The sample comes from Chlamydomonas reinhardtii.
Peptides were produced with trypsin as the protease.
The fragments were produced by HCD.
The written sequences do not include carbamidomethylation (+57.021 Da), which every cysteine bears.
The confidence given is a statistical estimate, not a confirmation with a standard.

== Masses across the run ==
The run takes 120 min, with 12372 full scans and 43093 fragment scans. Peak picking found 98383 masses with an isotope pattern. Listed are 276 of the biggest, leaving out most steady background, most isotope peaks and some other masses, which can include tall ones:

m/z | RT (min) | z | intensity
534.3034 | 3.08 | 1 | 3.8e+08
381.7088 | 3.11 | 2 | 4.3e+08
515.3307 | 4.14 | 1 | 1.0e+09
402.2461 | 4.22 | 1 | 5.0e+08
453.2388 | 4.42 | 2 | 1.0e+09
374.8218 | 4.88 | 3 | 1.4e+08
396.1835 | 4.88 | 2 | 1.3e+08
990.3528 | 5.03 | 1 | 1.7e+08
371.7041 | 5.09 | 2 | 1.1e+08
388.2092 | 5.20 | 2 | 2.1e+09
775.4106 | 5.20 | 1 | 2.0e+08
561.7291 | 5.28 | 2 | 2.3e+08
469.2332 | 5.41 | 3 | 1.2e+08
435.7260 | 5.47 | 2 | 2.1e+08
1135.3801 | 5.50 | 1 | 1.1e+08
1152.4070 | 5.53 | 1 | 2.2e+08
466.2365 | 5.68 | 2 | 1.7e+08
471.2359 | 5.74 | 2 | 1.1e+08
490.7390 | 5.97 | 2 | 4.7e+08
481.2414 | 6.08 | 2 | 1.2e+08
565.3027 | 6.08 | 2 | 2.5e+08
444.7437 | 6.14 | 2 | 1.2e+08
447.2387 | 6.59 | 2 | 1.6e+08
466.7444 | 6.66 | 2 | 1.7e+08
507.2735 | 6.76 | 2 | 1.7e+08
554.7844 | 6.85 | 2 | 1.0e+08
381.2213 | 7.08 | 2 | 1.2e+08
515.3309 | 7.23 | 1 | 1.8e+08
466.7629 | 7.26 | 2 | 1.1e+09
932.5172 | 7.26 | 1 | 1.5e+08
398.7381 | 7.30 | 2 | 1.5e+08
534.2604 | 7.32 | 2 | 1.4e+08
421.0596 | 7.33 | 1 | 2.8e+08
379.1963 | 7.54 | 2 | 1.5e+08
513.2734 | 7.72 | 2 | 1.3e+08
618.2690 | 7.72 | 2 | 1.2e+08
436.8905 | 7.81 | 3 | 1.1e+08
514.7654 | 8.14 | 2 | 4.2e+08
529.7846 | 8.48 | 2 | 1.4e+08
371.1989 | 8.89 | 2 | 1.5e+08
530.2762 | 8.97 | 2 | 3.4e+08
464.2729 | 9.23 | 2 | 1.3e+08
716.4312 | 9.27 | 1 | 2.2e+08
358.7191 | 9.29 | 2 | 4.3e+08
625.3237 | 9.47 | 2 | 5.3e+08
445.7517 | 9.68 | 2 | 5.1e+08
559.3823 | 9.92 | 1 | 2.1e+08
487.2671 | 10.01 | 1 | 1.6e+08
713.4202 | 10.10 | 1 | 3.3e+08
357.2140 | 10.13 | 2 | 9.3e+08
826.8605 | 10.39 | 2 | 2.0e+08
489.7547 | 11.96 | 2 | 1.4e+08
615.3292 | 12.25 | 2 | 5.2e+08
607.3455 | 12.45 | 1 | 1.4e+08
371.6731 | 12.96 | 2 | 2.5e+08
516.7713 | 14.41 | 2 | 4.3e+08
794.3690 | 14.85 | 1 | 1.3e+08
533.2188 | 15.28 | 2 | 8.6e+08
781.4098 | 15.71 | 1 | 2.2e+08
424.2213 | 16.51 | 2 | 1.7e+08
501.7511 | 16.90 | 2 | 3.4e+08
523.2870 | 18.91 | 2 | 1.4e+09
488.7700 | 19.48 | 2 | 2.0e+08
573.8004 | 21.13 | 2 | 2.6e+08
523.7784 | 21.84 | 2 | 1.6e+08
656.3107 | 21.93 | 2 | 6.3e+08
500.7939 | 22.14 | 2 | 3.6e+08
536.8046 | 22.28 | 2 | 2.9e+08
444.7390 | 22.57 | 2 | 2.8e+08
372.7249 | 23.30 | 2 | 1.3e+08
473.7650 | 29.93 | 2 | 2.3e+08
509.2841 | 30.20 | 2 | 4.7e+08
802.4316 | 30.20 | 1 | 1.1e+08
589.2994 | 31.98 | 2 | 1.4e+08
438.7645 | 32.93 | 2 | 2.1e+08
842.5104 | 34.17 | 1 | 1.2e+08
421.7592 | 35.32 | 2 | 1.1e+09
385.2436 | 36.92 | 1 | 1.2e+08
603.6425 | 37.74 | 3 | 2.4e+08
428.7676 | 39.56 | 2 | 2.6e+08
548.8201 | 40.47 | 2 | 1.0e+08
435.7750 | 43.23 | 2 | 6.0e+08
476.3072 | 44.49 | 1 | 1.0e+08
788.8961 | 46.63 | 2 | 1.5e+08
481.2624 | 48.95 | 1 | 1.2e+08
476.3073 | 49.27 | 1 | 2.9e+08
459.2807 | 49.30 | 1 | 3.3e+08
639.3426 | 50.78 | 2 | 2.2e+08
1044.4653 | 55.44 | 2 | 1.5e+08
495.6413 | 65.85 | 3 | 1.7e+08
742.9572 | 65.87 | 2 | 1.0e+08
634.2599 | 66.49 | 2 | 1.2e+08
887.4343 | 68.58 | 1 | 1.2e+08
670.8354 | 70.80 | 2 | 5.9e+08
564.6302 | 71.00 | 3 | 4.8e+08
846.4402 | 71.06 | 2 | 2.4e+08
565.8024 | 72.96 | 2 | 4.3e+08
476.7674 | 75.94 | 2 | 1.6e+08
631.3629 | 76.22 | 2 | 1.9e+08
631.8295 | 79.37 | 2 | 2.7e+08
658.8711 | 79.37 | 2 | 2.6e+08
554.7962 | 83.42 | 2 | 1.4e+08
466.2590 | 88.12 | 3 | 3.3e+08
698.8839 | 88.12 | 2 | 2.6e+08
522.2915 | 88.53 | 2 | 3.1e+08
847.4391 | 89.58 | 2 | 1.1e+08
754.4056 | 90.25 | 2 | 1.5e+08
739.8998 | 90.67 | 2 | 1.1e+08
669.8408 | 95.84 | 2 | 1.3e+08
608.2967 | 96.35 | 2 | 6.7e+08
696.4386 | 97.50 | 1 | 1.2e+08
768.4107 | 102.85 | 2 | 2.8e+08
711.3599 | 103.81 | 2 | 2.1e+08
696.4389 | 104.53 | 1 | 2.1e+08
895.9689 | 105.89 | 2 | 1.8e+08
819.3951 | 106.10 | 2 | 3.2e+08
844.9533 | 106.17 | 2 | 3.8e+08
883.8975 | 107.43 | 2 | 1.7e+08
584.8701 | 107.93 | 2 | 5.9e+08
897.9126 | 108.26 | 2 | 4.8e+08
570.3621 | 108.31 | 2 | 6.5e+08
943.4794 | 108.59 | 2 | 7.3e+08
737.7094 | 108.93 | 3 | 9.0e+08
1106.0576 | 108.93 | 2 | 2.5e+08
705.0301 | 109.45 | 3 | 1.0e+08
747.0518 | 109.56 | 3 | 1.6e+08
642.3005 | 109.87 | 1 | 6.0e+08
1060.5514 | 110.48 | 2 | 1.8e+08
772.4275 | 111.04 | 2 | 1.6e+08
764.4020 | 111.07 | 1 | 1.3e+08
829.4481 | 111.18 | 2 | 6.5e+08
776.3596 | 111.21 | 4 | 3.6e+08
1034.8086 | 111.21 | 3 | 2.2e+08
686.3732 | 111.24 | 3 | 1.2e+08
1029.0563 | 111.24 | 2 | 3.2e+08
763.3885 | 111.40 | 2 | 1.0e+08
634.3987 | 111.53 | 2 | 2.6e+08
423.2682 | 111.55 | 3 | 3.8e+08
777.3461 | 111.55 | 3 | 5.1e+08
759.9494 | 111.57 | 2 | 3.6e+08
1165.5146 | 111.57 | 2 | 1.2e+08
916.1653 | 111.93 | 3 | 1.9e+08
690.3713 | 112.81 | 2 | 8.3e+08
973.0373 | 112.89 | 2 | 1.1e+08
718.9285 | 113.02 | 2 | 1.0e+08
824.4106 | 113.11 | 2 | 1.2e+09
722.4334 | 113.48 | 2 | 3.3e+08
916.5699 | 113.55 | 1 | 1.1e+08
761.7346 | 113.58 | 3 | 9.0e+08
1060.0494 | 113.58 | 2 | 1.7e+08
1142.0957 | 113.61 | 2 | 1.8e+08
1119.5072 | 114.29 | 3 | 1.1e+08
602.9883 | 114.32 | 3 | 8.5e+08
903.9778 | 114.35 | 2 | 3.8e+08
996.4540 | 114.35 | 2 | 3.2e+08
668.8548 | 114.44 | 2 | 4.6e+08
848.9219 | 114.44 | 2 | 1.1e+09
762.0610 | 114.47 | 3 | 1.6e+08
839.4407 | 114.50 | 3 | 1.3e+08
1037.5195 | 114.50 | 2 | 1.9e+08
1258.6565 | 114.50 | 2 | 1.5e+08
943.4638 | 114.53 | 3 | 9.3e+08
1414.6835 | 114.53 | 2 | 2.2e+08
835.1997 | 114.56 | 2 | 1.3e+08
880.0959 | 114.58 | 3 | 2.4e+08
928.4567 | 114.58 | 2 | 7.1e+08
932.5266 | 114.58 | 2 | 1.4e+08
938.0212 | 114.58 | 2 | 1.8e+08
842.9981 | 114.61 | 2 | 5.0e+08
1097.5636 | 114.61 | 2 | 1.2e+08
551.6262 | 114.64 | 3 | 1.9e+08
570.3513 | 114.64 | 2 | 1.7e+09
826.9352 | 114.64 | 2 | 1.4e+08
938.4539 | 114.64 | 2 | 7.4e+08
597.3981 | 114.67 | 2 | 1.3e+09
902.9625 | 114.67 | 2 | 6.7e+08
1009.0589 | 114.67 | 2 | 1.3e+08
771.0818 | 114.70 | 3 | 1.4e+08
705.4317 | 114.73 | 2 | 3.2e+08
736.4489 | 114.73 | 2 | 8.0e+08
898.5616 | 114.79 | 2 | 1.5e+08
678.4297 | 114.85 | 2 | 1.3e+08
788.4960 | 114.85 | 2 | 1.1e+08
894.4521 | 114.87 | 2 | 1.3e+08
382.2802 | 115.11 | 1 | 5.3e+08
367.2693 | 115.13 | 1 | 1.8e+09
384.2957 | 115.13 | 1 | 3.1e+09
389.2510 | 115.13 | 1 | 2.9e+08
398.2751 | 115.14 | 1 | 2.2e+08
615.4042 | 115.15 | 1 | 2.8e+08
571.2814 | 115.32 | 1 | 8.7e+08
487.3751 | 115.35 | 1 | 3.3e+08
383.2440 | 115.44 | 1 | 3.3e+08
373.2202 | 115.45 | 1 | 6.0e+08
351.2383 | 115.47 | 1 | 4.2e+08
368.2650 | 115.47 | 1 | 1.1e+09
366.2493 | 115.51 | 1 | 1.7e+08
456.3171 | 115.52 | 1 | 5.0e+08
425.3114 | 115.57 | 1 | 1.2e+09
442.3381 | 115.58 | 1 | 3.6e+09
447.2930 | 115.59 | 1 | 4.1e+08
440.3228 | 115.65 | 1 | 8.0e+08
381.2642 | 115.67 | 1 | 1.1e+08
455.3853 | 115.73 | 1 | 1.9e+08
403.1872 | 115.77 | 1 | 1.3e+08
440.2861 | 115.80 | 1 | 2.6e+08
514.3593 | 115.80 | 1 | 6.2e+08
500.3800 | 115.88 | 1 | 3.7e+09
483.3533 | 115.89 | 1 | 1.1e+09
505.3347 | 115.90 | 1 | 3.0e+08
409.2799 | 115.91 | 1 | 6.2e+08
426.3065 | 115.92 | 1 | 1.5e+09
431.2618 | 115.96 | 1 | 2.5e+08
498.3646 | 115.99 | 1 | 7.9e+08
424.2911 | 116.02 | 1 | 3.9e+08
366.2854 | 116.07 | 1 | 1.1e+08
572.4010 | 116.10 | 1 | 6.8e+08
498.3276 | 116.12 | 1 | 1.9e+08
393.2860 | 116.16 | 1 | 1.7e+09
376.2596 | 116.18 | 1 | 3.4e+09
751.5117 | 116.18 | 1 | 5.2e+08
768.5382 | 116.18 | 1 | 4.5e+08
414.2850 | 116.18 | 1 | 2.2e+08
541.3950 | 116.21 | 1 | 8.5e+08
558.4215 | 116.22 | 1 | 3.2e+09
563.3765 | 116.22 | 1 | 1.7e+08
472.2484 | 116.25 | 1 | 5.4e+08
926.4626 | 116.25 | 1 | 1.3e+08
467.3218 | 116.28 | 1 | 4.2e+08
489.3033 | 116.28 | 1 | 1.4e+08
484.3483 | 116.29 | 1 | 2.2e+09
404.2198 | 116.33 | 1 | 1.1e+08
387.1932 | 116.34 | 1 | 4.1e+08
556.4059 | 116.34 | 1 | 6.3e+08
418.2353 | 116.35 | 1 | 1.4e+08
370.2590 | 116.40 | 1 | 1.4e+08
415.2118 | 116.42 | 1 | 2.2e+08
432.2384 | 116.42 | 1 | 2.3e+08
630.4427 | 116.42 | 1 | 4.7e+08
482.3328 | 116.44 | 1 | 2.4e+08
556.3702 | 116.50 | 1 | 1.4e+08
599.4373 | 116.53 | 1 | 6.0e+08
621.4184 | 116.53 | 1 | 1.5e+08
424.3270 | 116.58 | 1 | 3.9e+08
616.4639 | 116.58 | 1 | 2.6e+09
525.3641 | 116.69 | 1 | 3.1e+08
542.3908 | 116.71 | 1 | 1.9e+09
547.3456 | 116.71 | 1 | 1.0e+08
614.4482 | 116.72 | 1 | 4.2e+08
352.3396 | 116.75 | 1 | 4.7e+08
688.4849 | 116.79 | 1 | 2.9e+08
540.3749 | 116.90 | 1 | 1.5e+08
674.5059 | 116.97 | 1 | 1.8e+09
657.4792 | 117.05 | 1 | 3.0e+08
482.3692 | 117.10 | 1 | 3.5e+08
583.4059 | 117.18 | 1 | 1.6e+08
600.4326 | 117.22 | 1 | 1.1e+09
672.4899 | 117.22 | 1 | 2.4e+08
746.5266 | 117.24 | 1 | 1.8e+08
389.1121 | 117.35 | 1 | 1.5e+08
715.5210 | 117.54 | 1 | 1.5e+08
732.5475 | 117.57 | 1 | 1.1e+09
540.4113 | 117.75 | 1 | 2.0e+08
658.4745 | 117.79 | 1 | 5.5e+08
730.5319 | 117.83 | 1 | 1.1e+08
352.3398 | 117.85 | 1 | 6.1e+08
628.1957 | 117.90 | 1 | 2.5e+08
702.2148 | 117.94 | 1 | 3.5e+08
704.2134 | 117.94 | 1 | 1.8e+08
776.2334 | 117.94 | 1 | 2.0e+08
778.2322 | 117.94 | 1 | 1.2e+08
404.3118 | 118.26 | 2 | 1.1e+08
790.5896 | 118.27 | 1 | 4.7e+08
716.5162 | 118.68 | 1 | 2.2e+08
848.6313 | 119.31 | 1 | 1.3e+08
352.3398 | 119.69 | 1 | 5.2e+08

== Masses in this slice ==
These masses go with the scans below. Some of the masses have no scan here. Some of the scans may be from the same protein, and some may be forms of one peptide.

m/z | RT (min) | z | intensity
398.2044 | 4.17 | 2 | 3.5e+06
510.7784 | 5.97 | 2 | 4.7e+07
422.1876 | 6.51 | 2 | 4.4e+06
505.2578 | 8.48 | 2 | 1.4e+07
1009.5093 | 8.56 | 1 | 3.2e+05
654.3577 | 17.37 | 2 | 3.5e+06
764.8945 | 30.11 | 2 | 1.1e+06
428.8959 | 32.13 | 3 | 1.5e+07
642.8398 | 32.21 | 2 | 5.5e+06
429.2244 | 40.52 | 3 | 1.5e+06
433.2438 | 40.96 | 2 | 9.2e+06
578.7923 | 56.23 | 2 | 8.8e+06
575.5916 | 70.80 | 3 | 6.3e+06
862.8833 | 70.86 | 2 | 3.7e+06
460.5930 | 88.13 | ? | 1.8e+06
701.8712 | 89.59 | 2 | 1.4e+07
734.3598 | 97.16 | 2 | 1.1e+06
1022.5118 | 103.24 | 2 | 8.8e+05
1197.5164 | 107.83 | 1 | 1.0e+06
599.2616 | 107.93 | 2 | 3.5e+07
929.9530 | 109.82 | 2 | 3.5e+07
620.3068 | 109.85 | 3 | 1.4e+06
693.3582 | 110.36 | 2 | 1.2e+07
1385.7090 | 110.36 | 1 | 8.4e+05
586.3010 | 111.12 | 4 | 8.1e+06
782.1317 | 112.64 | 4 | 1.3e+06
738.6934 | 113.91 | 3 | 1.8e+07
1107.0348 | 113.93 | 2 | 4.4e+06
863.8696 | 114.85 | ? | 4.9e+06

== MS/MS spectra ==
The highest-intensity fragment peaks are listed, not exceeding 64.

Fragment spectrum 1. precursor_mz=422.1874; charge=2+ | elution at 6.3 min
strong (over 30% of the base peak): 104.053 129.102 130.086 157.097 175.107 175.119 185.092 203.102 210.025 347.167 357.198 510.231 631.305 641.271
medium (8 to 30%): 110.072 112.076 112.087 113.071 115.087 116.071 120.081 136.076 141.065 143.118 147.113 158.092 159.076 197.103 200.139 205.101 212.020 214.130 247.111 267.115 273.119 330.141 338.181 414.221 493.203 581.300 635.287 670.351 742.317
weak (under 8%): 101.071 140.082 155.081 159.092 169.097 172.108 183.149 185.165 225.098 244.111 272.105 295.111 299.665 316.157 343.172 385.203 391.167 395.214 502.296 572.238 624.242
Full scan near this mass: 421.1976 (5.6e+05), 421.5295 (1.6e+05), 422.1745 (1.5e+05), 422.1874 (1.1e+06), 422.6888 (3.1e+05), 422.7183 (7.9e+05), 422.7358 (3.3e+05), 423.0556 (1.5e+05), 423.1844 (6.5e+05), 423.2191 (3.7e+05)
Marked peaks:
y_1 +R	175.119
y_3 +GD	347.167
y_4 +Y	510.231
y_5 +M	641.271
y_6 +T	742.317
b_2 +TT	203.102
y_1-NH3	158.092
y_2-NH3	273.119
y_3-NH3	330.141
y_4-NH3	493.203
y_5-NH3	624.242
b_2-H2O	185.092
a_2	175.107
MY-CO internal	267.115
MY internal	295.111
M immonium	104.053
R-NH3 immonium	112.087
Y immonium	136.076
ID: TTMYGDR, secure
Protein: RIB72 protein (CHLRE_02g091700v5, Q8LKK4)

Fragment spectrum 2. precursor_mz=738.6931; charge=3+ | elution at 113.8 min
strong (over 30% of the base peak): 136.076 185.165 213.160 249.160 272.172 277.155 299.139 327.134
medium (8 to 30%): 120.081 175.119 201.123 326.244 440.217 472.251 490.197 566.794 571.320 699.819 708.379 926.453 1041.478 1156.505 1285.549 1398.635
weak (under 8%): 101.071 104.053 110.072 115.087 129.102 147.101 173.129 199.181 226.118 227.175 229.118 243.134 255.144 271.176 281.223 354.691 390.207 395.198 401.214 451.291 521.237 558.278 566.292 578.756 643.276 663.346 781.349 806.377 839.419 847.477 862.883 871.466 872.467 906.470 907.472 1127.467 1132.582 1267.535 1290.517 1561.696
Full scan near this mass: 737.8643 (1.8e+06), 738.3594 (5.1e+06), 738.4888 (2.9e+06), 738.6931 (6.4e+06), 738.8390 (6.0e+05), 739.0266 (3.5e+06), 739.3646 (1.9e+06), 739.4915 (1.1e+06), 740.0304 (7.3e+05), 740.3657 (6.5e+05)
Marked peaks:
y_1 +R	175.119
y_2 +P	272.172
y_3 +E	401.214
y_4 +A	472.251
y_5 +V	571.320
y_6 +H	708.379
y_6++	354.691
y_7 +M	839.419
y_8 +S	926.453
y_9 +D	1041.478
y_9++	521.237
y_10 +D	1156.505
y_10++	578.756
y_11 +E	1285.549
y_11++	643.276
y_12 +L	1398.635
y_12++	699.819
y_13 +Y	1561.696
y_13++	781.349
y_14++ +Y	862.883
b_2 +VI	213.160
b_3 +L	326.244
y_2-NH3	255.144
y_5-H2O++	277.155
y_11-H2O	1267.535
a_2	185.165
IL-CO internal	199.181
IL internal	227.175
LE internal	243.134
YY-CO internal	299.139
YY internal	327.134
LYY internal	440.217
YYY internal	490.197
M immonium	104.053
H immonium	110.072
Y immonium	136.076
ID: VILYYYLEDDSMHVAEPR picked at isotope +1, secure
Protein: RIB72 protein (CHLRE_02g091700v5, Q8LKK4)

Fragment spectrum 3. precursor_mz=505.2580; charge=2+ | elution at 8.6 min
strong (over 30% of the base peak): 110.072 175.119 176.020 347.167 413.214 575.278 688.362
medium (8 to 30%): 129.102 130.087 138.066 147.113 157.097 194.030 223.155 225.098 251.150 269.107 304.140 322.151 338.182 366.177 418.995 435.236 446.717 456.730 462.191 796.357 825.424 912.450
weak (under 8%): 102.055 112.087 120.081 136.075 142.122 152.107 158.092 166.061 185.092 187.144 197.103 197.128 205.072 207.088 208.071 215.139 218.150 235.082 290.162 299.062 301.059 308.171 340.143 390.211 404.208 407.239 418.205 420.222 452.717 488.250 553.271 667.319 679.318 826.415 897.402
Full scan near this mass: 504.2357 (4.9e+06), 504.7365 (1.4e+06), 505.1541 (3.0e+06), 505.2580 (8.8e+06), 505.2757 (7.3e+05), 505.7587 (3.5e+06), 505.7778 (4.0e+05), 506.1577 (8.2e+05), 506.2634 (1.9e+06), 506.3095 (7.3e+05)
Marked peaks:
y_1 +R	175.119
y_3 +GD	347.167
y_4 +D	462.191
y_5 +L	575.278
y_6 +L	688.362
y_7 +H	825.424
y_7++	413.214
y_8 +S	912.450
y_8++	456.730
b_2 +PS	185.092
b_3 +H	322.151
b_4 +L	435.236
b_8++	418.205
y_1-NH3	158.092
y_7-H2O++	404.208
b_3-H2O	304.140
a_2	157.097
a_4	407.239
SH-CO internal	197.103
SH-H2O internal	207.088
HL-CO internal	223.155
SH internal	225.098
HL internal	251.150
SHL internal	338.182
H immonium	110.072
R-NH3 immonium	112.087
ID: PSHLLDGDR, secure
Protein: RIB72 protein (CHLRE_02g091700v5, Q8LKK4)

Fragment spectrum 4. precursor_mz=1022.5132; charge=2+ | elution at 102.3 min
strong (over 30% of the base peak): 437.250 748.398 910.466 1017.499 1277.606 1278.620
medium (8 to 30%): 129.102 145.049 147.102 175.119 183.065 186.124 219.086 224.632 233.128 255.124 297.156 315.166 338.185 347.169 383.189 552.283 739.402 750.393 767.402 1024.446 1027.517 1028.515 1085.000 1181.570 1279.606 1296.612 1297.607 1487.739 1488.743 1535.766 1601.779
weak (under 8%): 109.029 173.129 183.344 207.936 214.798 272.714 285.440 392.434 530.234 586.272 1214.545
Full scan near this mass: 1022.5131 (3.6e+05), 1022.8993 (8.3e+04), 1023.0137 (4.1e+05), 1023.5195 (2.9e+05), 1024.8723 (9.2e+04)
Marked peaks:
y_1 +R	175.119
y_2 +Y	338.185
y_3 +V	437.250
y_4 +D	552.283
y_6 +PV	748.398
y_9 +PGD	1017.499
y_11 +PY	1277.606
y_13 +PL	1487.739
y_15 +GG	1601.779
b_2 +GK	186.124
b_3 +E	315.166
b_8	767.402
b_10 +PY	1027.517
b_13 +PGD	1296.612
b_3-H2O	297.156
b_13-H2O	1278.620
b_13-NH3	1279.606
b_13 13C	1297.607
y_13 13C	1488.743
ID: GKEQGGPLPYPGDPVDVYR, secure
Protein: RIB72 protein (CHLRE_02g091700v5, Q8LKK4)

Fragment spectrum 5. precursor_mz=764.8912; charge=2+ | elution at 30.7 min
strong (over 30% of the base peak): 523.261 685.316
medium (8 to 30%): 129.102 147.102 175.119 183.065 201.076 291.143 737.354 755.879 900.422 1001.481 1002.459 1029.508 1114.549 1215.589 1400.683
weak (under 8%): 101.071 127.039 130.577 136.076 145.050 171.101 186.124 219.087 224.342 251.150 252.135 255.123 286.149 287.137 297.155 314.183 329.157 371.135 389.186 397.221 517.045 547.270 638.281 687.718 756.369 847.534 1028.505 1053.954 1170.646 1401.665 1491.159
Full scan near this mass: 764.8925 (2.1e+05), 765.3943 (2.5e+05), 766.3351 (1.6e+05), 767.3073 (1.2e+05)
Marked peaks:
y_1 +R	175.119
y_4 +GYQ	523.261
y_5 +N(+0.98)	638.281
y_6 +V	737.354
y_7 +Y	900.422
y_8 +T	1001.481
y_9 +L	1114.549
y_10 +T	1215.589
y_12 +GQ	1400.683
b_2 +KG	186.124
b_3 +Q	314.183
y_2-NH3	286.149
b_3-NH3	297.155
b_4-H2O	397.221
prec-H2O++	755.879
prec-NH3++	756.369
GQT internal	287.137
Q immonium	101.071
Y immonium	136.076
ID: KGQTLTYVN(+0.98)GYQR, secure
Protein: RIB72 protein (CHLRE_02g091700v5, Q8LKK4)

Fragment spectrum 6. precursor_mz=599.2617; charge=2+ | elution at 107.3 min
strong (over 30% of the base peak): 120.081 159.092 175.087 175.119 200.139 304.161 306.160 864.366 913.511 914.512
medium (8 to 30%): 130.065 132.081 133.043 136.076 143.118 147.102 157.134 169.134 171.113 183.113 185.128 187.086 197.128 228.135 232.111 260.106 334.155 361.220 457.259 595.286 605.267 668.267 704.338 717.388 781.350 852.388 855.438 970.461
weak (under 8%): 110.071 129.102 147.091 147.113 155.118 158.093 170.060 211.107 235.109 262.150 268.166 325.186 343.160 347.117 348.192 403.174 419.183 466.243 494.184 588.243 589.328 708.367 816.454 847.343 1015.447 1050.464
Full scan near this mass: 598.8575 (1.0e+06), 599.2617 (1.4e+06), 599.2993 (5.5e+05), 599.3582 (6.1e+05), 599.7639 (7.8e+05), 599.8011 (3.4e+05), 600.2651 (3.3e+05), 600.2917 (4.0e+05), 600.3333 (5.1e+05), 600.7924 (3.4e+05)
Marked peaks:
y_1 +R	175.119
y_2 +E	304.161
y_3 +D	419.183
y_4 +W	605.267
y_5 +V	704.338
y_6 +C	864.366
b_2 +FW	334.155
b_3 +C	494.184
y_1-NH3	158.093
y_4-NH3	588.243
y_6-NH3	847.343
a_2	306.160
CV-CO internal	232.111
CV internal	260.106
WC internal	347.117
F immonium	120.081
C(cam) immonium	133.043
W immonium	159.092
ID: FWCVWDER, secure
Protein: RIB72 protein (CHLRE_02g091700v5, Q8LKK4)
Likely co-fragmented peptide: VAIPVQLDVSR [z=2] - b_2 171.113, y_2 262.150, y_3 361.220, y_5 589.328, y_6 717.388, y_7 816.454, y_8 913.511

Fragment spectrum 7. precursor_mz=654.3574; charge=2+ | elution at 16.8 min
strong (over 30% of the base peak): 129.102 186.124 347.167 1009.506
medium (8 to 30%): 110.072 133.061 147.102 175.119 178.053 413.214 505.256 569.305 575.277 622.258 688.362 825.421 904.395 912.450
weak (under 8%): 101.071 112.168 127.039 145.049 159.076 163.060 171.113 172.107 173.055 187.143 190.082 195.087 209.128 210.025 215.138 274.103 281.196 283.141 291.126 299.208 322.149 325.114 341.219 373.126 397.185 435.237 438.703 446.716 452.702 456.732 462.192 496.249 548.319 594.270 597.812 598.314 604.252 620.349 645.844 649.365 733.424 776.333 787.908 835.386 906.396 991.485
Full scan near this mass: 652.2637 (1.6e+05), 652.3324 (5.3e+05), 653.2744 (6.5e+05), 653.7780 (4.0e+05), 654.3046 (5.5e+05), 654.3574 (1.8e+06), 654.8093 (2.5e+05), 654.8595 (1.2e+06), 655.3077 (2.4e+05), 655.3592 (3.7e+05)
Compared with scan 3, this peptide measures about 298.20 Da heavier. Recurring here: that scan's y_3, y_4, y_5, y_6, y_7, y_7++, y_8 and y_8++. Shifted by that mass: scan 3's b_3 to 620.349 (b_6 here).
Marked peaks:
y_1 +R	175.119
y_3 +GD	347.167
y_4 +D	462.192
y_5 +L	575.277
y_6 +L	688.362
y_7 +H	825.421
y_7++	413.214
y_8 +S	912.450
y_8++	456.732
y_9 +P	1009.506
y_9++	505.256
y_10++ +K	569.305
y_11++ +G	597.812
b_2 +LG	171.113
b_3 +K	299.208
b_6 +PSH	620.349
y_9-H2O++	496.249
b_3-H2O	281.196
prec-NH3++	645.844
DG internal	173.055
GK internal	186.124
PSH internal	322.149
PSHL internal	435.237
PSHLL internal	548.319
H immonium	110.072
y_11++ 13C	598.314
ID: LGKPSHLLDGDR, secure
Protein: RIB72 protein (CHLRE_02g091700v5, Q8LKK4)

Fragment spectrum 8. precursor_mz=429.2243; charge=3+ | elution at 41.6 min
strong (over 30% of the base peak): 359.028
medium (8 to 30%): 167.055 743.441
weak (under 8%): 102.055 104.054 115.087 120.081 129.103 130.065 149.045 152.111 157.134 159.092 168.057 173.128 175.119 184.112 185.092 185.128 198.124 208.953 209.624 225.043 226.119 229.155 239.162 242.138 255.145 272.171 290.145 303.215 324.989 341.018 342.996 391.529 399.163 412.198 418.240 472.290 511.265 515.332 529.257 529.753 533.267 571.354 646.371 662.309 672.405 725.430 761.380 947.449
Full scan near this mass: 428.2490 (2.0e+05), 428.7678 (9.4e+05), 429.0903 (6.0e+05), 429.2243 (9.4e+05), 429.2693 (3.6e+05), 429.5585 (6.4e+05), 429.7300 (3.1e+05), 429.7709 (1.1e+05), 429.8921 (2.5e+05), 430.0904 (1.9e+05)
Marked peaks:
y_2 +RK	303.215
y_2++	152.111
y_3 +D	418.240
y_3++	209.624
y_4 +N(+0.98)	533.267
y_5 +E	662.309
y_6 +V	761.380
y_7 +W	947.449
y_9+++ +PQ	391.529
y_1-H2O	129.103
y_8-H2O++	529.257
y_8-NH3++	529.753
E immonium	102.055
W immonium	159.092
ID: LPQWVEN(+0.98)DRK, probable
Protein: RIB72 protein (CHLRE_02g091700v5, Q8LKK4)

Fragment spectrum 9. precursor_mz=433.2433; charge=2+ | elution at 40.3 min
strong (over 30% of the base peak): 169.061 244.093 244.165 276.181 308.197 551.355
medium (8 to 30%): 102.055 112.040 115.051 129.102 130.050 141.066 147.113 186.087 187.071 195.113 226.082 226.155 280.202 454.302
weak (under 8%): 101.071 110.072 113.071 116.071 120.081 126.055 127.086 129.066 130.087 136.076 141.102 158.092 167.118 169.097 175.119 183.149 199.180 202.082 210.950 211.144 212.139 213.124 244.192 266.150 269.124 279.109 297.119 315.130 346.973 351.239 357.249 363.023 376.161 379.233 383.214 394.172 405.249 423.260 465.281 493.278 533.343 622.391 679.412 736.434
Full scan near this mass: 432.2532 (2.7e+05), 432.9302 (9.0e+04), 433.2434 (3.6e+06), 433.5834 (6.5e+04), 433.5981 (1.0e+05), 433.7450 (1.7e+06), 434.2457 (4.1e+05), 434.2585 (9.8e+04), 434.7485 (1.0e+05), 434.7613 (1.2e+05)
Marked peaks:
y_1 +K	147.113
y_2 +P	244.165
y_3 +I	357.249
y_4 +P	454.302
y_5 +P	551.355
y_5++	276.181
y_6 +A	622.391
y_7 +G	679.412
y_8 +G	736.434
b_1 +(+42.01)-S	130.050
b_2 +G	187.071
b_3 +G	244.093
b_4 +A	315.130
y_1-H2O	129.102
y_1-NH3	130.087
y_2-H2O	226.155
b_2-H2O	169.061
b_3-H2O	226.082
b_4-H2O	297.119
b_5-H2O	394.172
a_1	102.055
GA-CO internal	101.071
GG internal	115.051
GA internal	129.066
AP-CO internal	141.102
PP-CO internal	167.118
AP internal	169.097
PI-CO internal	183.149
GGA internal	186.087
PP internal	195.113
PI internal	211.144
APP internal	266.150
PPI internal	308.197
APPI internal	379.233
PPIP internal	405.249
ID: (+42.01)-SGGAPPIPK, secure
Protein: RIB72 protein (CHLRE_02g091700v5, Q8LKK4)

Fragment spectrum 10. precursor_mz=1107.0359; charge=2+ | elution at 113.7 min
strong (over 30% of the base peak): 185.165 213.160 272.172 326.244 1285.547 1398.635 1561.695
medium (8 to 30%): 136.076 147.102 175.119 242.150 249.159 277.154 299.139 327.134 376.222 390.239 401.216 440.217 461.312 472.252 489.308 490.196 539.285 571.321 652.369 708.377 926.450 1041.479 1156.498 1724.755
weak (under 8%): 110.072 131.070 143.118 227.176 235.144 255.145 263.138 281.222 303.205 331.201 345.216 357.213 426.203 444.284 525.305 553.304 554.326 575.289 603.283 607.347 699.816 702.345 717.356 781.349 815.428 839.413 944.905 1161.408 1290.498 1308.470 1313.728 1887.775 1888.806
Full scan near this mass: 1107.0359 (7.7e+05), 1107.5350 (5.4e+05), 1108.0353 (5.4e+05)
Marked peaks:
y_1 +R	175.119
y_2 +P	272.172
y_3 +E	401.216
y_4 +A	472.252
y_5 +V	571.321
y_6 +H	708.377
y_7 +M	839.413
y_8 +S	926.450
y_9 +D	1041.479
y_10 +D	1156.498
y_11 +E	1285.547
y_12 +L	1398.635
y_12++	699.816
y_13 +Y	1561.695
y_13++	781.349
y_14 +Y	1724.755
b_2 +VI	213.160
b_3 +L	326.244
b_4 +Y	489.308
b_5 +Y	652.369
b_6 +Y	815.428
y_2-NH3	255.145
y_5-H2O	553.304
a_2	185.165
a_4	461.312
IL internal	227.176
LY-CO internal	249.159
LY internal	277.154
YY-CO internal	299.139
YY internal	327.134
ILY internal	390.239
LYY internal	440.217
YYY internal	490.196
LYYY internal	603.283
H immonium	110.072
Y immonium	136.076
ID: VILYYYLEDDSMHVAEPR, secure
Protein: RIB72 protein (CHLRE_02g091700v5, Q8LKK4)

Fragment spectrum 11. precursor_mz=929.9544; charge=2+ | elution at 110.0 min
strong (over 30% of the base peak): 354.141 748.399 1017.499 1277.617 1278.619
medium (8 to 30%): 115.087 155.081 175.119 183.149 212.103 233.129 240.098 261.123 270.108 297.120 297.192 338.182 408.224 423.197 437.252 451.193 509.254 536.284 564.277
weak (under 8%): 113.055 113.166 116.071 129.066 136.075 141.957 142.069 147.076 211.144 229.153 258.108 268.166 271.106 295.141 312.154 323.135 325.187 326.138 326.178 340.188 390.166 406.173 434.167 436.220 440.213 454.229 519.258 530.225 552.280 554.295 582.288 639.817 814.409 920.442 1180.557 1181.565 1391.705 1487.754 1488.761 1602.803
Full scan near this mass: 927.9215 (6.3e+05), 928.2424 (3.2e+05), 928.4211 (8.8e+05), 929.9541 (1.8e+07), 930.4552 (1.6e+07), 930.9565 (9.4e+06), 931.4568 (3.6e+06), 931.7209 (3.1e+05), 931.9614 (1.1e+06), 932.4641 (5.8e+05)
Relative to scan 4, the neutral mass is about 185.12 Da lighter. The peaks in common include that scan's y_1, y_2, y_3, y_4, y_6, y_9, y_11 and y_13. Shifted by that mass: that scan's b_8 to 582.288 (b_6 here).
Marked peaks:
y_1 +R	175.119
y_2 +Y	338.182
y_3 +V	437.252
y_4 +D	552.280
y_6 +PV	748.399
y_8 +GD	920.442
y_9 +P	1017.499
y_9++	509.254
y_10 +Y	1180.557
y_11 +P	1277.617
y_13 +PL	1487.754
b_2 +EQ	258.108
b_6	582.288
b_2-H2O	240.098
b_3-H2O	297.120
b_4-H2O	354.141
b_5-H2O	451.193
b_6-H2O	564.277
a_6	554.295
GP internal	155.081
PL-CO internal	183.149
PL internal	211.144
GGP internal	212.103
PY-CO internal	233.129
PY internal	261.123
GPL internal	268.166
PGD internal	270.108
DPV internal	312.154
GGPL internal	325.187
PYPGD internal	530.225
Y immonium	136.075
y_10 13C	1181.565
y_13 13C	1488.761
ID: EQGGPLPYPGDPVDVYR, secure
Protein: RIB72 protein (CHLRE_02g091700v5, Q8LKK4)

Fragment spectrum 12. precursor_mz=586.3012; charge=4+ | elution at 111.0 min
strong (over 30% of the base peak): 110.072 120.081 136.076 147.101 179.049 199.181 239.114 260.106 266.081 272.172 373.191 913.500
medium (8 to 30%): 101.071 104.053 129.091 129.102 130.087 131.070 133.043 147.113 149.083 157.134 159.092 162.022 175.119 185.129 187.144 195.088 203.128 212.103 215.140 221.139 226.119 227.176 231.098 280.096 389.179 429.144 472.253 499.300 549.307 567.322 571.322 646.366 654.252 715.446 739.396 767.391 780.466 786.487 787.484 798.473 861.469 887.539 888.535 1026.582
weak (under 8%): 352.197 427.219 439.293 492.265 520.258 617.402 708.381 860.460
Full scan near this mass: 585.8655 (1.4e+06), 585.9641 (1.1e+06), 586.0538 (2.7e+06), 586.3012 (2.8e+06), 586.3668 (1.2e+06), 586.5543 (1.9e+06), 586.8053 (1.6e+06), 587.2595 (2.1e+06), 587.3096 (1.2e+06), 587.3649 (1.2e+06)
Marked peaks:
y_1 +R	175.119
y_2 +P	272.172
y_4 +AE	472.253
y_5 +V	571.322
y_6 +H	708.381
b_5	617.402
b_6 +Y	780.466
M immonium	104.053
H immonium	110.072
Y immonium	136.076
ID: KVILYYYLEDDSMHVAEPR picked at isotope +1, favoured
Protein: RIB72 protein (CHLRE_02g091700v5, Q8LKK4), if the peptide is right

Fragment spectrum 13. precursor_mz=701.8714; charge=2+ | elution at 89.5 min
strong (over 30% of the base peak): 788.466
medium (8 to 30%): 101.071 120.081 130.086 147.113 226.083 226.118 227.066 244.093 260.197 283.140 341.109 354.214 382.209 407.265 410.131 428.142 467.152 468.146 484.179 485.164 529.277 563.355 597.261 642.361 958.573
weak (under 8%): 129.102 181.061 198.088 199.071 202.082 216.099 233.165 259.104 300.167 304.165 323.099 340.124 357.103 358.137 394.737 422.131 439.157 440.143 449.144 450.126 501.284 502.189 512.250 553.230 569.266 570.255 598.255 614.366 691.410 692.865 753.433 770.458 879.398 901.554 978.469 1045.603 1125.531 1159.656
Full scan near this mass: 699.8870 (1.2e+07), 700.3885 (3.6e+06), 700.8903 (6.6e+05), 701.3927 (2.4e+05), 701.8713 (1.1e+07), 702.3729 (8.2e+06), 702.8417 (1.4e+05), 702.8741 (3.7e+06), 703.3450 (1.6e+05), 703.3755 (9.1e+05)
Marked peaks:
y_1 +K	147.113
y_2 +I	260.197
y_3 +F	407.265
y_5 +GV	563.355
y_6 +Q	691.410
y_7 +P	788.466
y_7++	394.737
y_8 +I	901.554
y_9 +G	958.573
y_10 +S	1045.603
y_11 +N	1159.656
b_2 +QD	244.093
b_3 +N	358.137
b_5 +SG	502.189
y_1-H2O	129.102
y_1-NH3	130.086
b_2-H2O	226.083
b_2-NH3	227.066
b_3-H2O	340.124
b_3-NH3	341.109
b_4-NH3	428.142
b_5-H2O	484.179
b_5-NH3	485.164
b_6-H2O	597.261
b_9-H2O	879.398
b_10-H2O	978.469
b_11-H2O	1125.531
a_1	101.071
a_2	216.099
prec-H2O++	692.865
NS internal	202.082
PQ internal	226.118
NSG internal	259.104
PQG internal	283.140
GVF internal	304.165
PQGV internal	382.209
PQGVF internal	529.277
PQGVFI internal	642.361
F immonium	120.081
ID: QDNSGIPQGVFIK, secure
Protein: RIB72 protein (CHLRE_02g091700v5, Q8LKK4)

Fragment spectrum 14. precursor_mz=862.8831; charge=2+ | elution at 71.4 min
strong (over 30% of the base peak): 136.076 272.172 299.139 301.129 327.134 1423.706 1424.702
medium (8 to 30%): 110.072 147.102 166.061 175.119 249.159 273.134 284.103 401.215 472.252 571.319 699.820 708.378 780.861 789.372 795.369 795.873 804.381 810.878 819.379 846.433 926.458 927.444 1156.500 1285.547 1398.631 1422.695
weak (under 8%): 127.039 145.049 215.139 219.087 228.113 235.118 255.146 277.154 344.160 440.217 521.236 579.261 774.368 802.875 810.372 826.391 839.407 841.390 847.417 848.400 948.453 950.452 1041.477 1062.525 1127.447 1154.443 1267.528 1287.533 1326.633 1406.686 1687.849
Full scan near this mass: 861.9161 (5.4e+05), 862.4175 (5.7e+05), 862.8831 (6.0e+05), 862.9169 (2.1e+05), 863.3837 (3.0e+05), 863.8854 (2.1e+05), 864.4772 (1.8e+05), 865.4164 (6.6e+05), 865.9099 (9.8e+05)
Compared with scan 10, the neutral mass is about 488.31 Da lighter. Recurring here: scan 10's y_5, y_6, y_8, y_9, y_10, y_11, y_12 and y_12++.
Marked peaks:
y_1 +R	175.119
y_2 +P	272.172
y_3 +E	401.215
y_4 +A	472.252
y_5 +V	571.319
y_6 +H	708.378
y_8 +SM	926.458
y_9 +D	1041.477
y_9++	521.236
y_10 +D	1156.500
y_11 +E	1285.547
y_12 +L	1398.631
y_12++	699.820
b_2 +YY	327.134
b_3 +L	440.217
b_9	1154.443
y_2-NH3	255.146
y_11-H2O	1267.528
a_2	299.139
YL-CO internal	249.159
YL internal	277.154
H immonium	110.072
Y immonium	136.076
ID: YYLEDDSMHVAEPR, secure
Protein: RIB72 protein (CHLRE_02g091700v5, Q8LKK4)

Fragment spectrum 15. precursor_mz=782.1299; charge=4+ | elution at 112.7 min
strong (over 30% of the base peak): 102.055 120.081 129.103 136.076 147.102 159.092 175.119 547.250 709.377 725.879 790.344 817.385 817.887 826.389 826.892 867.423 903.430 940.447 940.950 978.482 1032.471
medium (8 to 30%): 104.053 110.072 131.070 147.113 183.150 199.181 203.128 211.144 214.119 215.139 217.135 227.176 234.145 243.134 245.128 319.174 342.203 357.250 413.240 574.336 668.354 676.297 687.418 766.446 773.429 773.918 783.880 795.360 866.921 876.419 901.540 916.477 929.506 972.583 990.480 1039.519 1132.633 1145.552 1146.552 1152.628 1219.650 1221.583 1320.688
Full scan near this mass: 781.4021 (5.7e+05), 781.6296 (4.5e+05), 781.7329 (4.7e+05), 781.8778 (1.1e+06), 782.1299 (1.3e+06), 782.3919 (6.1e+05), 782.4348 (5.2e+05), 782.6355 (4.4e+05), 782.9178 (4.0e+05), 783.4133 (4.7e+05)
Marked peaks:
y_1 +R	175.119
y_3 +SG	319.174
y_5 +NN	547.250
y_6 +E	676.297
y_7 +N	790.344
y_8 +I	903.430
y_9 +E	1032.471
y_10 +L	1145.552
b_6	766.446
b_7 +Y	929.506
b_13++	826.389
b_15++ +VE	940.447
b_13-H2O++	817.385
b_13-NH3++	817.887
b_14-H2O++	866.921
b_14-NH3++	867.423
EVL internal	342.203
E immonium	102.055
H immonium	110.072
Y immonium	136.076
b_13++ 13C	826.892
b_15++ 13C	940.950
y_10 13C	1146.552
ID: RPYVLHYYLEDDSVEVLEINENNSGR picked at isotope +2, probable
Protein: RIB72 protein (CHLRE_02g091700v5, Q8LKK4)

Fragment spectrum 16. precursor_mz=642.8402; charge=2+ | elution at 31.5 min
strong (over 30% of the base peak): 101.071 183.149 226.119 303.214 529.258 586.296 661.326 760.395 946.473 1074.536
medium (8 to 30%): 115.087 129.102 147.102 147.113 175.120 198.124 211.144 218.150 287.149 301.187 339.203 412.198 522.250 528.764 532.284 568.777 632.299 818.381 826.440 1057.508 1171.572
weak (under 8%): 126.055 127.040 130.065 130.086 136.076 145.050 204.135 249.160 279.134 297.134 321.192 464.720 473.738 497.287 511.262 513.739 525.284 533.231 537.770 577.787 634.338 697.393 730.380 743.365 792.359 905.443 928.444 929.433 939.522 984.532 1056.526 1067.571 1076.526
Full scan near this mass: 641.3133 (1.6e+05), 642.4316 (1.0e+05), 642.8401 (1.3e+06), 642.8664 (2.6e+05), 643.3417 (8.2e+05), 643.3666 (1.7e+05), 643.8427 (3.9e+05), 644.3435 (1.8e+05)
Relative to scan 8, this peptide measures about 0.99 Da lighter. Shared peaks include scan 8's y_2. Moved by the same mass: that scan's y_4 to 532.284, y_5 to 661.326, y_6 to 760.395, y_7 to 946.473.
Marked peaks:
y_1 +K	147.113
y_2 +R	303.214
y_4 +ND	532.284
y_5 +E	661.326
y_6 +V	760.395
y_7 +W	946.473
y_7++	473.738
y_8 +Q	1074.536
y_8++	537.770
y_9++ +P	586.296
b_2 +LP	211.144
b_3 +Q	339.203
b_4 +W	525.284
y_1-H2O	129.102
y_1-NH3	130.086
y_6-NH3	743.365
y_8-H2O	1056.526
y_8-NH3	1057.508
y_8-H2O++	528.764
y_8-NH3++	529.258
y_9-NH3++	577.787
b_3-H2O	321.192
a_2	183.149
a_4	497.287
PQ-CO internal	198.124
PQ internal	226.119
PQW internal	412.198
Q immonium	101.071
ID: LPQWVENDRK, secure
Protein: RIB72 protein (CHLRE_02g091700v5, Q8LKK4)

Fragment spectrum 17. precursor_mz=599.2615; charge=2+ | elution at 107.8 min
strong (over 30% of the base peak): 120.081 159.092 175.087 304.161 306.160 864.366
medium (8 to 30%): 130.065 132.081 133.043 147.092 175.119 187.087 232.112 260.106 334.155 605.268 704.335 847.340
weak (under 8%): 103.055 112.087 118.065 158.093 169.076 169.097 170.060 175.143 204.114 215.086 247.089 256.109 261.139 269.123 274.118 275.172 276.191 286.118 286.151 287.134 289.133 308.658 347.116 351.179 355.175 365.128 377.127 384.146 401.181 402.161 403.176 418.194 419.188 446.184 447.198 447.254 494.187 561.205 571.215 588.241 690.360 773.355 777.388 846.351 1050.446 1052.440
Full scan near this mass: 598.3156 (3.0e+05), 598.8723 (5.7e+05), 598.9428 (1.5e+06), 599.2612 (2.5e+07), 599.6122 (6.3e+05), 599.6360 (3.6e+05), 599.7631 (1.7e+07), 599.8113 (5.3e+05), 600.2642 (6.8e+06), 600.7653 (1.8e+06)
Same precursor as scan 6. The peaks in common include scan 6's b_2, b_3, y_1, y_2, y_3, y_4, y_5 and y_6.
Marked peaks:
y_1 +R	175.119
y_2 +E	304.161
y_3 +D	419.188
y_4 +W	605.268
y_5 +V	704.335
y_6 +C	864.366
y_7 +W	1050.446
b_2 +FW	334.155
b_3 +C	494.187
y_1-NH3	158.093
y_2-H2O	286.151
y_2-NH3	287.134
y_3-H2O	401.181
y_3-NH3	402.161
y_4-NH3	588.241
y_6-H2O	846.351
y_6-NH3	847.340
a_2	306.160
CV-CO internal	232.112
CV internal	260.106
WC internal	347.116
WCV internal	446.184
R-NH3 immonium	112.087
F immonium	120.081
C(cam) immonium	133.043
W immonium	159.092
ID: FWCVWDER, secure
Protein: RIB72 protein (CHLRE_02g091700v5, Q8LKK4)

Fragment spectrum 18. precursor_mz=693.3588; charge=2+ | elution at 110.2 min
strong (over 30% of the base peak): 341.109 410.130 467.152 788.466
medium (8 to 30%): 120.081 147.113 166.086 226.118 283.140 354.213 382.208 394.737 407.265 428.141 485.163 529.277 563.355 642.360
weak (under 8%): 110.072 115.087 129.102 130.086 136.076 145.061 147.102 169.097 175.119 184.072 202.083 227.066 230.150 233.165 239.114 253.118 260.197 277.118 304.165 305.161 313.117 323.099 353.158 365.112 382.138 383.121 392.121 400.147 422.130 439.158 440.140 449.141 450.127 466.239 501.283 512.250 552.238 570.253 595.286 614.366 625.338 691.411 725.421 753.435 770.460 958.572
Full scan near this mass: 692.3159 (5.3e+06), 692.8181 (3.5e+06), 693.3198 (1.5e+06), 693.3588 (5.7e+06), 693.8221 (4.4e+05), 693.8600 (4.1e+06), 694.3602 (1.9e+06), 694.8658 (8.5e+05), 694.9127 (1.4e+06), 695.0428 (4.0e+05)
Compared with scan 13, this peptide measures about 17.03 Da lighter. Shared peaks include scan 13's y_1, y_2, y_3, y_5, y_6, y_7, y_7++ and y_9. Shifted by that mass: scan 13's b_2 to 227.066, b_3 to 341.109, b_5 to 485.163.
Marked peaks:
y_1 +K	147.113
y_2 +I	260.197
y_3 +F	407.265
y_5 +GV	563.355
y_6 +Q	691.411
y_7 +P	788.466
y_7++	394.737
y_9 +GI	958.572
b_2 +(-17.03)-QD	227.066
b_3 +N	341.109
b_4 +S	428.141
b_5 +G	485.163
y_1-H2O	129.102
y_1-NH3	130.086
b_3-H2O	323.099
b_4-H2O	410.130
b_5-H2O	467.152
a_3	313.117
a_4	400.147
SG internal	145.061
NS-H2O internal	184.072
NS internal	202.083
PQ internal	226.118
PQG internal	283.140
GVF internal	304.165
PQGV internal	382.208
PQGVF internal	529.277
PQGVFI internal	642.360
F immonium	120.081
ID: (-17.03)-QDNSGIPQGVFIK, secure
Protein: RIB72 protein (CHLRE_02g091700v5, Q8LKK4)

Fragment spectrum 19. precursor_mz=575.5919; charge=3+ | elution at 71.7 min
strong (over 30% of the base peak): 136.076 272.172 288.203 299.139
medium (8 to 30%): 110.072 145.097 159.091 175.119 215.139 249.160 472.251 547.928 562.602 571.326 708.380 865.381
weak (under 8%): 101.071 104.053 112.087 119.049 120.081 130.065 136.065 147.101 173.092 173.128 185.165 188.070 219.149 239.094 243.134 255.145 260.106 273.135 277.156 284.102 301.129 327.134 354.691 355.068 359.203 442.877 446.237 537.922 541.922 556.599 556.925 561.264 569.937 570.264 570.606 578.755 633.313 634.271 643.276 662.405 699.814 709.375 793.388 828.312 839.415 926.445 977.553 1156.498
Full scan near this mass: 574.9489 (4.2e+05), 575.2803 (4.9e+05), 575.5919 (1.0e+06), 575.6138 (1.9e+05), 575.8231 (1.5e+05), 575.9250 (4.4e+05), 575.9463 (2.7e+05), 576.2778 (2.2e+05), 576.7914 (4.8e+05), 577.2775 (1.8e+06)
The same neutral mass as scan 14, in a different charge state and at about the same time. Recurring here: that scan's y_1, y_2, y_4, y_5, y_6, y_8, y_10 and y_12++.
Marked peaks:
y_1 +R	175.119
y_2 +P	272.172
y_4 +AE	472.251
y_5 +V	571.326
y_6 +H	708.380
y_6++	354.691
y_7 +M	839.415
y_8 +S	926.445
y_10 +DD	1156.498
y_10++	578.755
y_11++ +E	643.276
y_12++ +L	699.814
b_2 +YY	327.134
y_2-NH3	255.145
y_5-H2O++	277.156
y_11-H2O++	634.271
a_2	299.139
LE-CO internal	215.139
LE internal	243.134
M immonium	104.053
H immonium	110.072
R-NH3 immonium	112.087
Y immonium	136.076
ID: YYLEDDSMHVAEPR, secure
Protein: RIB72 protein (CHLRE_02g091700v5, Q8LKK4)

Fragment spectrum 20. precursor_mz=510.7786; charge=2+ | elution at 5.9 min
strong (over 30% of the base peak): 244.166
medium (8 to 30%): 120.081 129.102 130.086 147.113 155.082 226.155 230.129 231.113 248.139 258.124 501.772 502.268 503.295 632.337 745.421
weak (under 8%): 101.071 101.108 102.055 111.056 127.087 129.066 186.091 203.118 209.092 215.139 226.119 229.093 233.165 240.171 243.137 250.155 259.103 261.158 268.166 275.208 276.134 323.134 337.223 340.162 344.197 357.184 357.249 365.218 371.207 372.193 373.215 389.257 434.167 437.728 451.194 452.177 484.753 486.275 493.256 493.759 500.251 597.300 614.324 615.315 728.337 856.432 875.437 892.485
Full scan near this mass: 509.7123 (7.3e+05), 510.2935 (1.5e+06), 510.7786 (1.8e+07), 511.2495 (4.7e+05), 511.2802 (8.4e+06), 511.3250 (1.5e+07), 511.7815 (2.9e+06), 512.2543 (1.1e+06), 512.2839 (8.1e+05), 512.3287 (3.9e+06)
Marked peaks:
y_1 +K	147.113
y_2 +K	275.208
y_3 +N	389.257
y_4 +N	503.295
y_5 +E	632.337
y_6 +L	745.421
y_6++	373.215
y_7 +F	892.485
b_2 +QF	276.134
b_7++	437.728
y_1-H2O	129.102
y_1-NH3	130.086
y_5-H2O	614.324
y_5-NH3	615.315
b_2-H2O	258.124
b_3-H2O	371.207
b_3-NH3	372.193
b_4-H2O	500.251
b_6-H2O	728.337
b_7-H2O	856.432
a_1	101.071
a_2	248.139
prec-H2O++	501.772
prec-NH3++	502.268
K immonium	101.108
E immonium	102.055
F immonium	120.081
ID: QFLENNKK, secure
Protein: RIB72 protein (CHLRE_02g091700v5, Q8LKK4)

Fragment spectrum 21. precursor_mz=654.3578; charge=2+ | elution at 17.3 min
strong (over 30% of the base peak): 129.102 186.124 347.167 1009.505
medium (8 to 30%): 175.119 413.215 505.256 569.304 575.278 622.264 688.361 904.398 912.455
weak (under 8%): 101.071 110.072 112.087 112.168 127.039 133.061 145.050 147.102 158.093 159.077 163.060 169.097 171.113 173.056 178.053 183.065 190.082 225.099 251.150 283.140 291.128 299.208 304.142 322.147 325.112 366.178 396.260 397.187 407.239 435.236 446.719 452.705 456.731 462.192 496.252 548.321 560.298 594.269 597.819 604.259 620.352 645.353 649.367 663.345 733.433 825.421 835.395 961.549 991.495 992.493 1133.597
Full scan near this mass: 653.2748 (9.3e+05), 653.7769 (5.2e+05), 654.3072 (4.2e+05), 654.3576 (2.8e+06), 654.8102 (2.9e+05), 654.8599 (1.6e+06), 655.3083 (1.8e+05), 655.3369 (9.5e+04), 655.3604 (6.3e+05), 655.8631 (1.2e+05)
The same precursor as scan 7. Shared peaks include that scan's y_7, y_7++, y_8, y_8++, y_9, y_9++, y_10++ and y_11++.
Marked peaks:
y_1 +R	175.119
y_3 +GD	347.167
y_4 +D	462.192
y_5 +L	575.278
y_6 +L	688.361
y_7 +H	825.421
y_7++	413.215
y_8 +S	912.455
y_8++	456.731
y_9 +P	1009.505
y_9++	505.256
y_10++ +K	569.304
y_11++ +G	597.819
b_2 +LG	171.113
b_3 +K	299.208
b_4 +P	396.260
b_6 +SH	620.352
b_7 +L	733.433
b_9 +LD	961.549
b_11 +GD	1133.597
y_1-NH3	158.093
y_9-H2O	991.495
y_9-H2O++	496.252
y_10-H2O++	560.298
prec-H2O++	645.353
DG internal	173.056
GK internal	186.124
SH internal	225.099
HL internal	251.150
PSHL internal	435.236
PSHLL internal	548.321
PSHLLD internal	663.345
H immonium	110.072
R-NH3 immonium	112.087
y_9-H2O 13C	992.493
ID: LGKPSHLLDGDR, secure
Protein: RIB72 protein (CHLRE_02g091700v5, Q8LKK4)

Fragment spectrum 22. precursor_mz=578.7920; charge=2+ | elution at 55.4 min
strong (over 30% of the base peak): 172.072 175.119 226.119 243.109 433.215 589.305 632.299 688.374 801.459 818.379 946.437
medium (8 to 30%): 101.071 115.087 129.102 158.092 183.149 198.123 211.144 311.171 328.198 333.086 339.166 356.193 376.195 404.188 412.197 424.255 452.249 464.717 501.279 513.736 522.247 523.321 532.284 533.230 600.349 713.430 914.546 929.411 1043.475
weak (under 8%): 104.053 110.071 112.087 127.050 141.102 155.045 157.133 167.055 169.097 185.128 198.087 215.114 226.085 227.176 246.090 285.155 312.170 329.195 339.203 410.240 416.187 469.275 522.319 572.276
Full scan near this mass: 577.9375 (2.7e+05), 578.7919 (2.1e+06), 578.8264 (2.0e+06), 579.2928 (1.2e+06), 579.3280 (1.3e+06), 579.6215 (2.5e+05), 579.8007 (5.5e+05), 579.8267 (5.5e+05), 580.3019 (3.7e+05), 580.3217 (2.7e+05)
Against scan 16, this peptide measures about 128.10 Da lighter. Recurring here: that scan's b_2 and b_3. Shifted by that mass: scan 16's y_2 to 175.119 (y_1 here), y_4 to 404.188 (y_3 here), y_5 to 533.230 (y_4 here), y_6 to 632.299 (y_5 here), y_7 to 818.379 (y_6 here).
Marked peaks:
y_1 +R	175.119
y_3 +ND	404.188
y_4 +E	533.230
y_5 +V	632.299
y_6 +W	818.379
y_7 +Q	946.437
y_8++ +P	522.247
b_2 +LP	211.144
b_3 +Q	339.203
y_1-NH3	158.092
y_7-NH3	929.411
y_7-H2O++	464.717
y_8-NH3++	513.736
a_2	183.149
PQW internal	412.197
Q immonium	101.071
R-NH3 immonium	112.087
ID: LPQWVENDR, secure
Protein: RIB72 protein (CHLRE_02g091700v5, Q8LKK4)
Likely co-fragmented peptide: GNALLVGVGGSGR [z=2] - b_2 172.072, b_3 243.109, b_4 356.193, y_4 376.195, y_5 433.215, b_5 469.275, y_6 532.284, y_7 589.305, y_8 688.374, y_9 801.459, y_10 914.546

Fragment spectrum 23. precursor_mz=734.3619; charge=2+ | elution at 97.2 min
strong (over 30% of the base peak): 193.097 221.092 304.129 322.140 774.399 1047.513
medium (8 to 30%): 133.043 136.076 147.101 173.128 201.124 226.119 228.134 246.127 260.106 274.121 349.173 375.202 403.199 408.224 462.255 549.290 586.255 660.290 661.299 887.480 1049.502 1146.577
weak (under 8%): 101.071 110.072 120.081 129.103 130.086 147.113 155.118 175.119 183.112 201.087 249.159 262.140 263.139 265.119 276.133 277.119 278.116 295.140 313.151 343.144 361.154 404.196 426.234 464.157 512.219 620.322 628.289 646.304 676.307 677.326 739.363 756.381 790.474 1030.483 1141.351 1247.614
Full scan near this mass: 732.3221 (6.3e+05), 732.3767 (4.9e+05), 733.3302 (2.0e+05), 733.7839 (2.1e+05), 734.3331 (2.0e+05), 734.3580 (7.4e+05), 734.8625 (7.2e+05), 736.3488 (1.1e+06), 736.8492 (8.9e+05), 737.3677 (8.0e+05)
Marked peaks:
y_1 +K	147.113
y_2 +D	262.140
y_3 +S	349.173
y_4 +L	462.255
y_5 +S	549.290
y_7 +PQ	774.399
y_8 +L	887.480
y_9 +C	1047.513
y_10 +V	1146.577
b_2 +GY	221.092
b_3 +T	322.140
y_1-H2O	129.103
y_1-NH3	130.086
y_7-H2O	756.381
y_9-NH3	1030.483
b_3-H2O	304.129
b_4-H2O	403.199
b_6-H2O	676.307
a_2	193.097
TV-CO internal	173.128
TV-H2O internal	183.112
TV internal	201.124
PQ internal	226.119
CL-CO internal	246.127
VC internal	260.106
YT internal	265.119
CL internal	274.121
PQS-H2O internal	295.140
PQS internal	313.151
TVC-H2O internal	343.144
TVC internal	361.154
LPQS internal	426.234
PQSLSD internal	628.289
Q immonium	101.071
C(cam) immonium	133.043
Y immonium	136.076
ID: GYTVCLPQSLSDK, secure
Protein: RIB72 protein (CHLRE_02g091700v5, Q8LKK4)

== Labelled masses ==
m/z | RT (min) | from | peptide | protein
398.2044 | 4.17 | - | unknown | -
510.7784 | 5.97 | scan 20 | QFLENNKK | RIB72 protein (Q8LKK4)
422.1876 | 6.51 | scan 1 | TTMYGDR | RIB72 protein (Q8LKK4)
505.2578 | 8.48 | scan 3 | PSHLLDGDR | RIB72 protein (Q8LKK4)
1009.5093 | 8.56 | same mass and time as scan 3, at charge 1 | PSHLLDGDR | RIB72 protein (Q8LKK4)
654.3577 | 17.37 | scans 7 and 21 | LGKPSHLLDGDR | RIB72 protein (Q8LKK4)
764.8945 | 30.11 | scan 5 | KGQTLTYVN(+0.98)GYQR | RIB72 protein (Q8LKK4)
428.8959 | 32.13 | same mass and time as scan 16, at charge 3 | LPQWVENDRK | RIB72 protein (Q8LKK4)
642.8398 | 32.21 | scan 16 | LPQWVENDRK | RIB72 protein (Q8LKK4)
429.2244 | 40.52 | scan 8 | LPQWVEN(+0.98)DRK | RIB72 protein (Q8LKK4)
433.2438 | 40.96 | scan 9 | (+42.01)-SGGAPPIPK | RIB72 protein (Q8LKK4)
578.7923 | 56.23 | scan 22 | LPQWVENDR | RIB72 protein (Q8LKK4)
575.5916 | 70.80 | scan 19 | YYLEDDSMHVAEPR | RIB72 protein (Q8LKK4)
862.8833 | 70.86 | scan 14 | YYLEDDSMHVAEPR | RIB72 protein (Q8LKK4)
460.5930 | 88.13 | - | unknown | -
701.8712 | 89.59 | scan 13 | QDNSGIPQGVFIK | RIB72 protein (Q8LKK4)
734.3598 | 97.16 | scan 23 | GYTVCLPQSLSDK | RIB72 protein (Q8LKK4)
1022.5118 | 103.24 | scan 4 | GKEQGGPLPYPGDPVDVYR | RIB72 protein (Q8LKK4)
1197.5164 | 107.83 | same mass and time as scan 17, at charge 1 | FWCVWDER | RIB72 protein (Q8LKK4)
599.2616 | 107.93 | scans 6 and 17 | FWCVWDER | RIB72 protein (Q8LKK4)
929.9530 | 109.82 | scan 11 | EQGGPLPYPGDPVDVYR | RIB72 protein (Q8LKK4)
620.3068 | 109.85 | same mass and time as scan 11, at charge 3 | EQGGPLPYPGDPVDVYR | RIB72 protein (Q8LKK4)
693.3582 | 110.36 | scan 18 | (-17.03)-QDNSGIPQGVFIK | RIB72 protein (Q8LKK4)
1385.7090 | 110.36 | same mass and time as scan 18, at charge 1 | (-17.03)-QDNSGIPQGVFIK | RIB72 protein (Q8LKK4)
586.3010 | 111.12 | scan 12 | KVILYYYLEDDSMHVAEPR picked at isotope +1 (uncertain) | RIB72 protein (Q8LKK4), if the peptide is right
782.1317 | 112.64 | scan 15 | RPYVLHYYLEDDSVEVLEINENNSGR picked at isotope +2 | RIB72 protein (Q8LKK4)
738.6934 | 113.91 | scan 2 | VILYYYLEDDSMHVAEPR picked at isotope +1 | RIB72 protein (Q8LKK4)
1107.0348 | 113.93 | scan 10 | VILYYYLEDDSMHVAEPR | RIB72 protein (Q8LKK4)
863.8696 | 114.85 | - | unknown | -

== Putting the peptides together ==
- Scans 1, 2, 3, 4, 5, 6, 7, 8, 9, 10, 11, 13, 14, 15, 16, 17, 18, 19, 20, 21, 22 and 23: 16 peptides of RIB72 protein (CHLRE_02g091700v5, Q8LKK4). These scans cover residues 2-10, 13-25, 29-41, 85-94, 119-149, 196-214, 250-261, 264-271 and 275-315 of its 635 residues. Scan 12 may belong here too.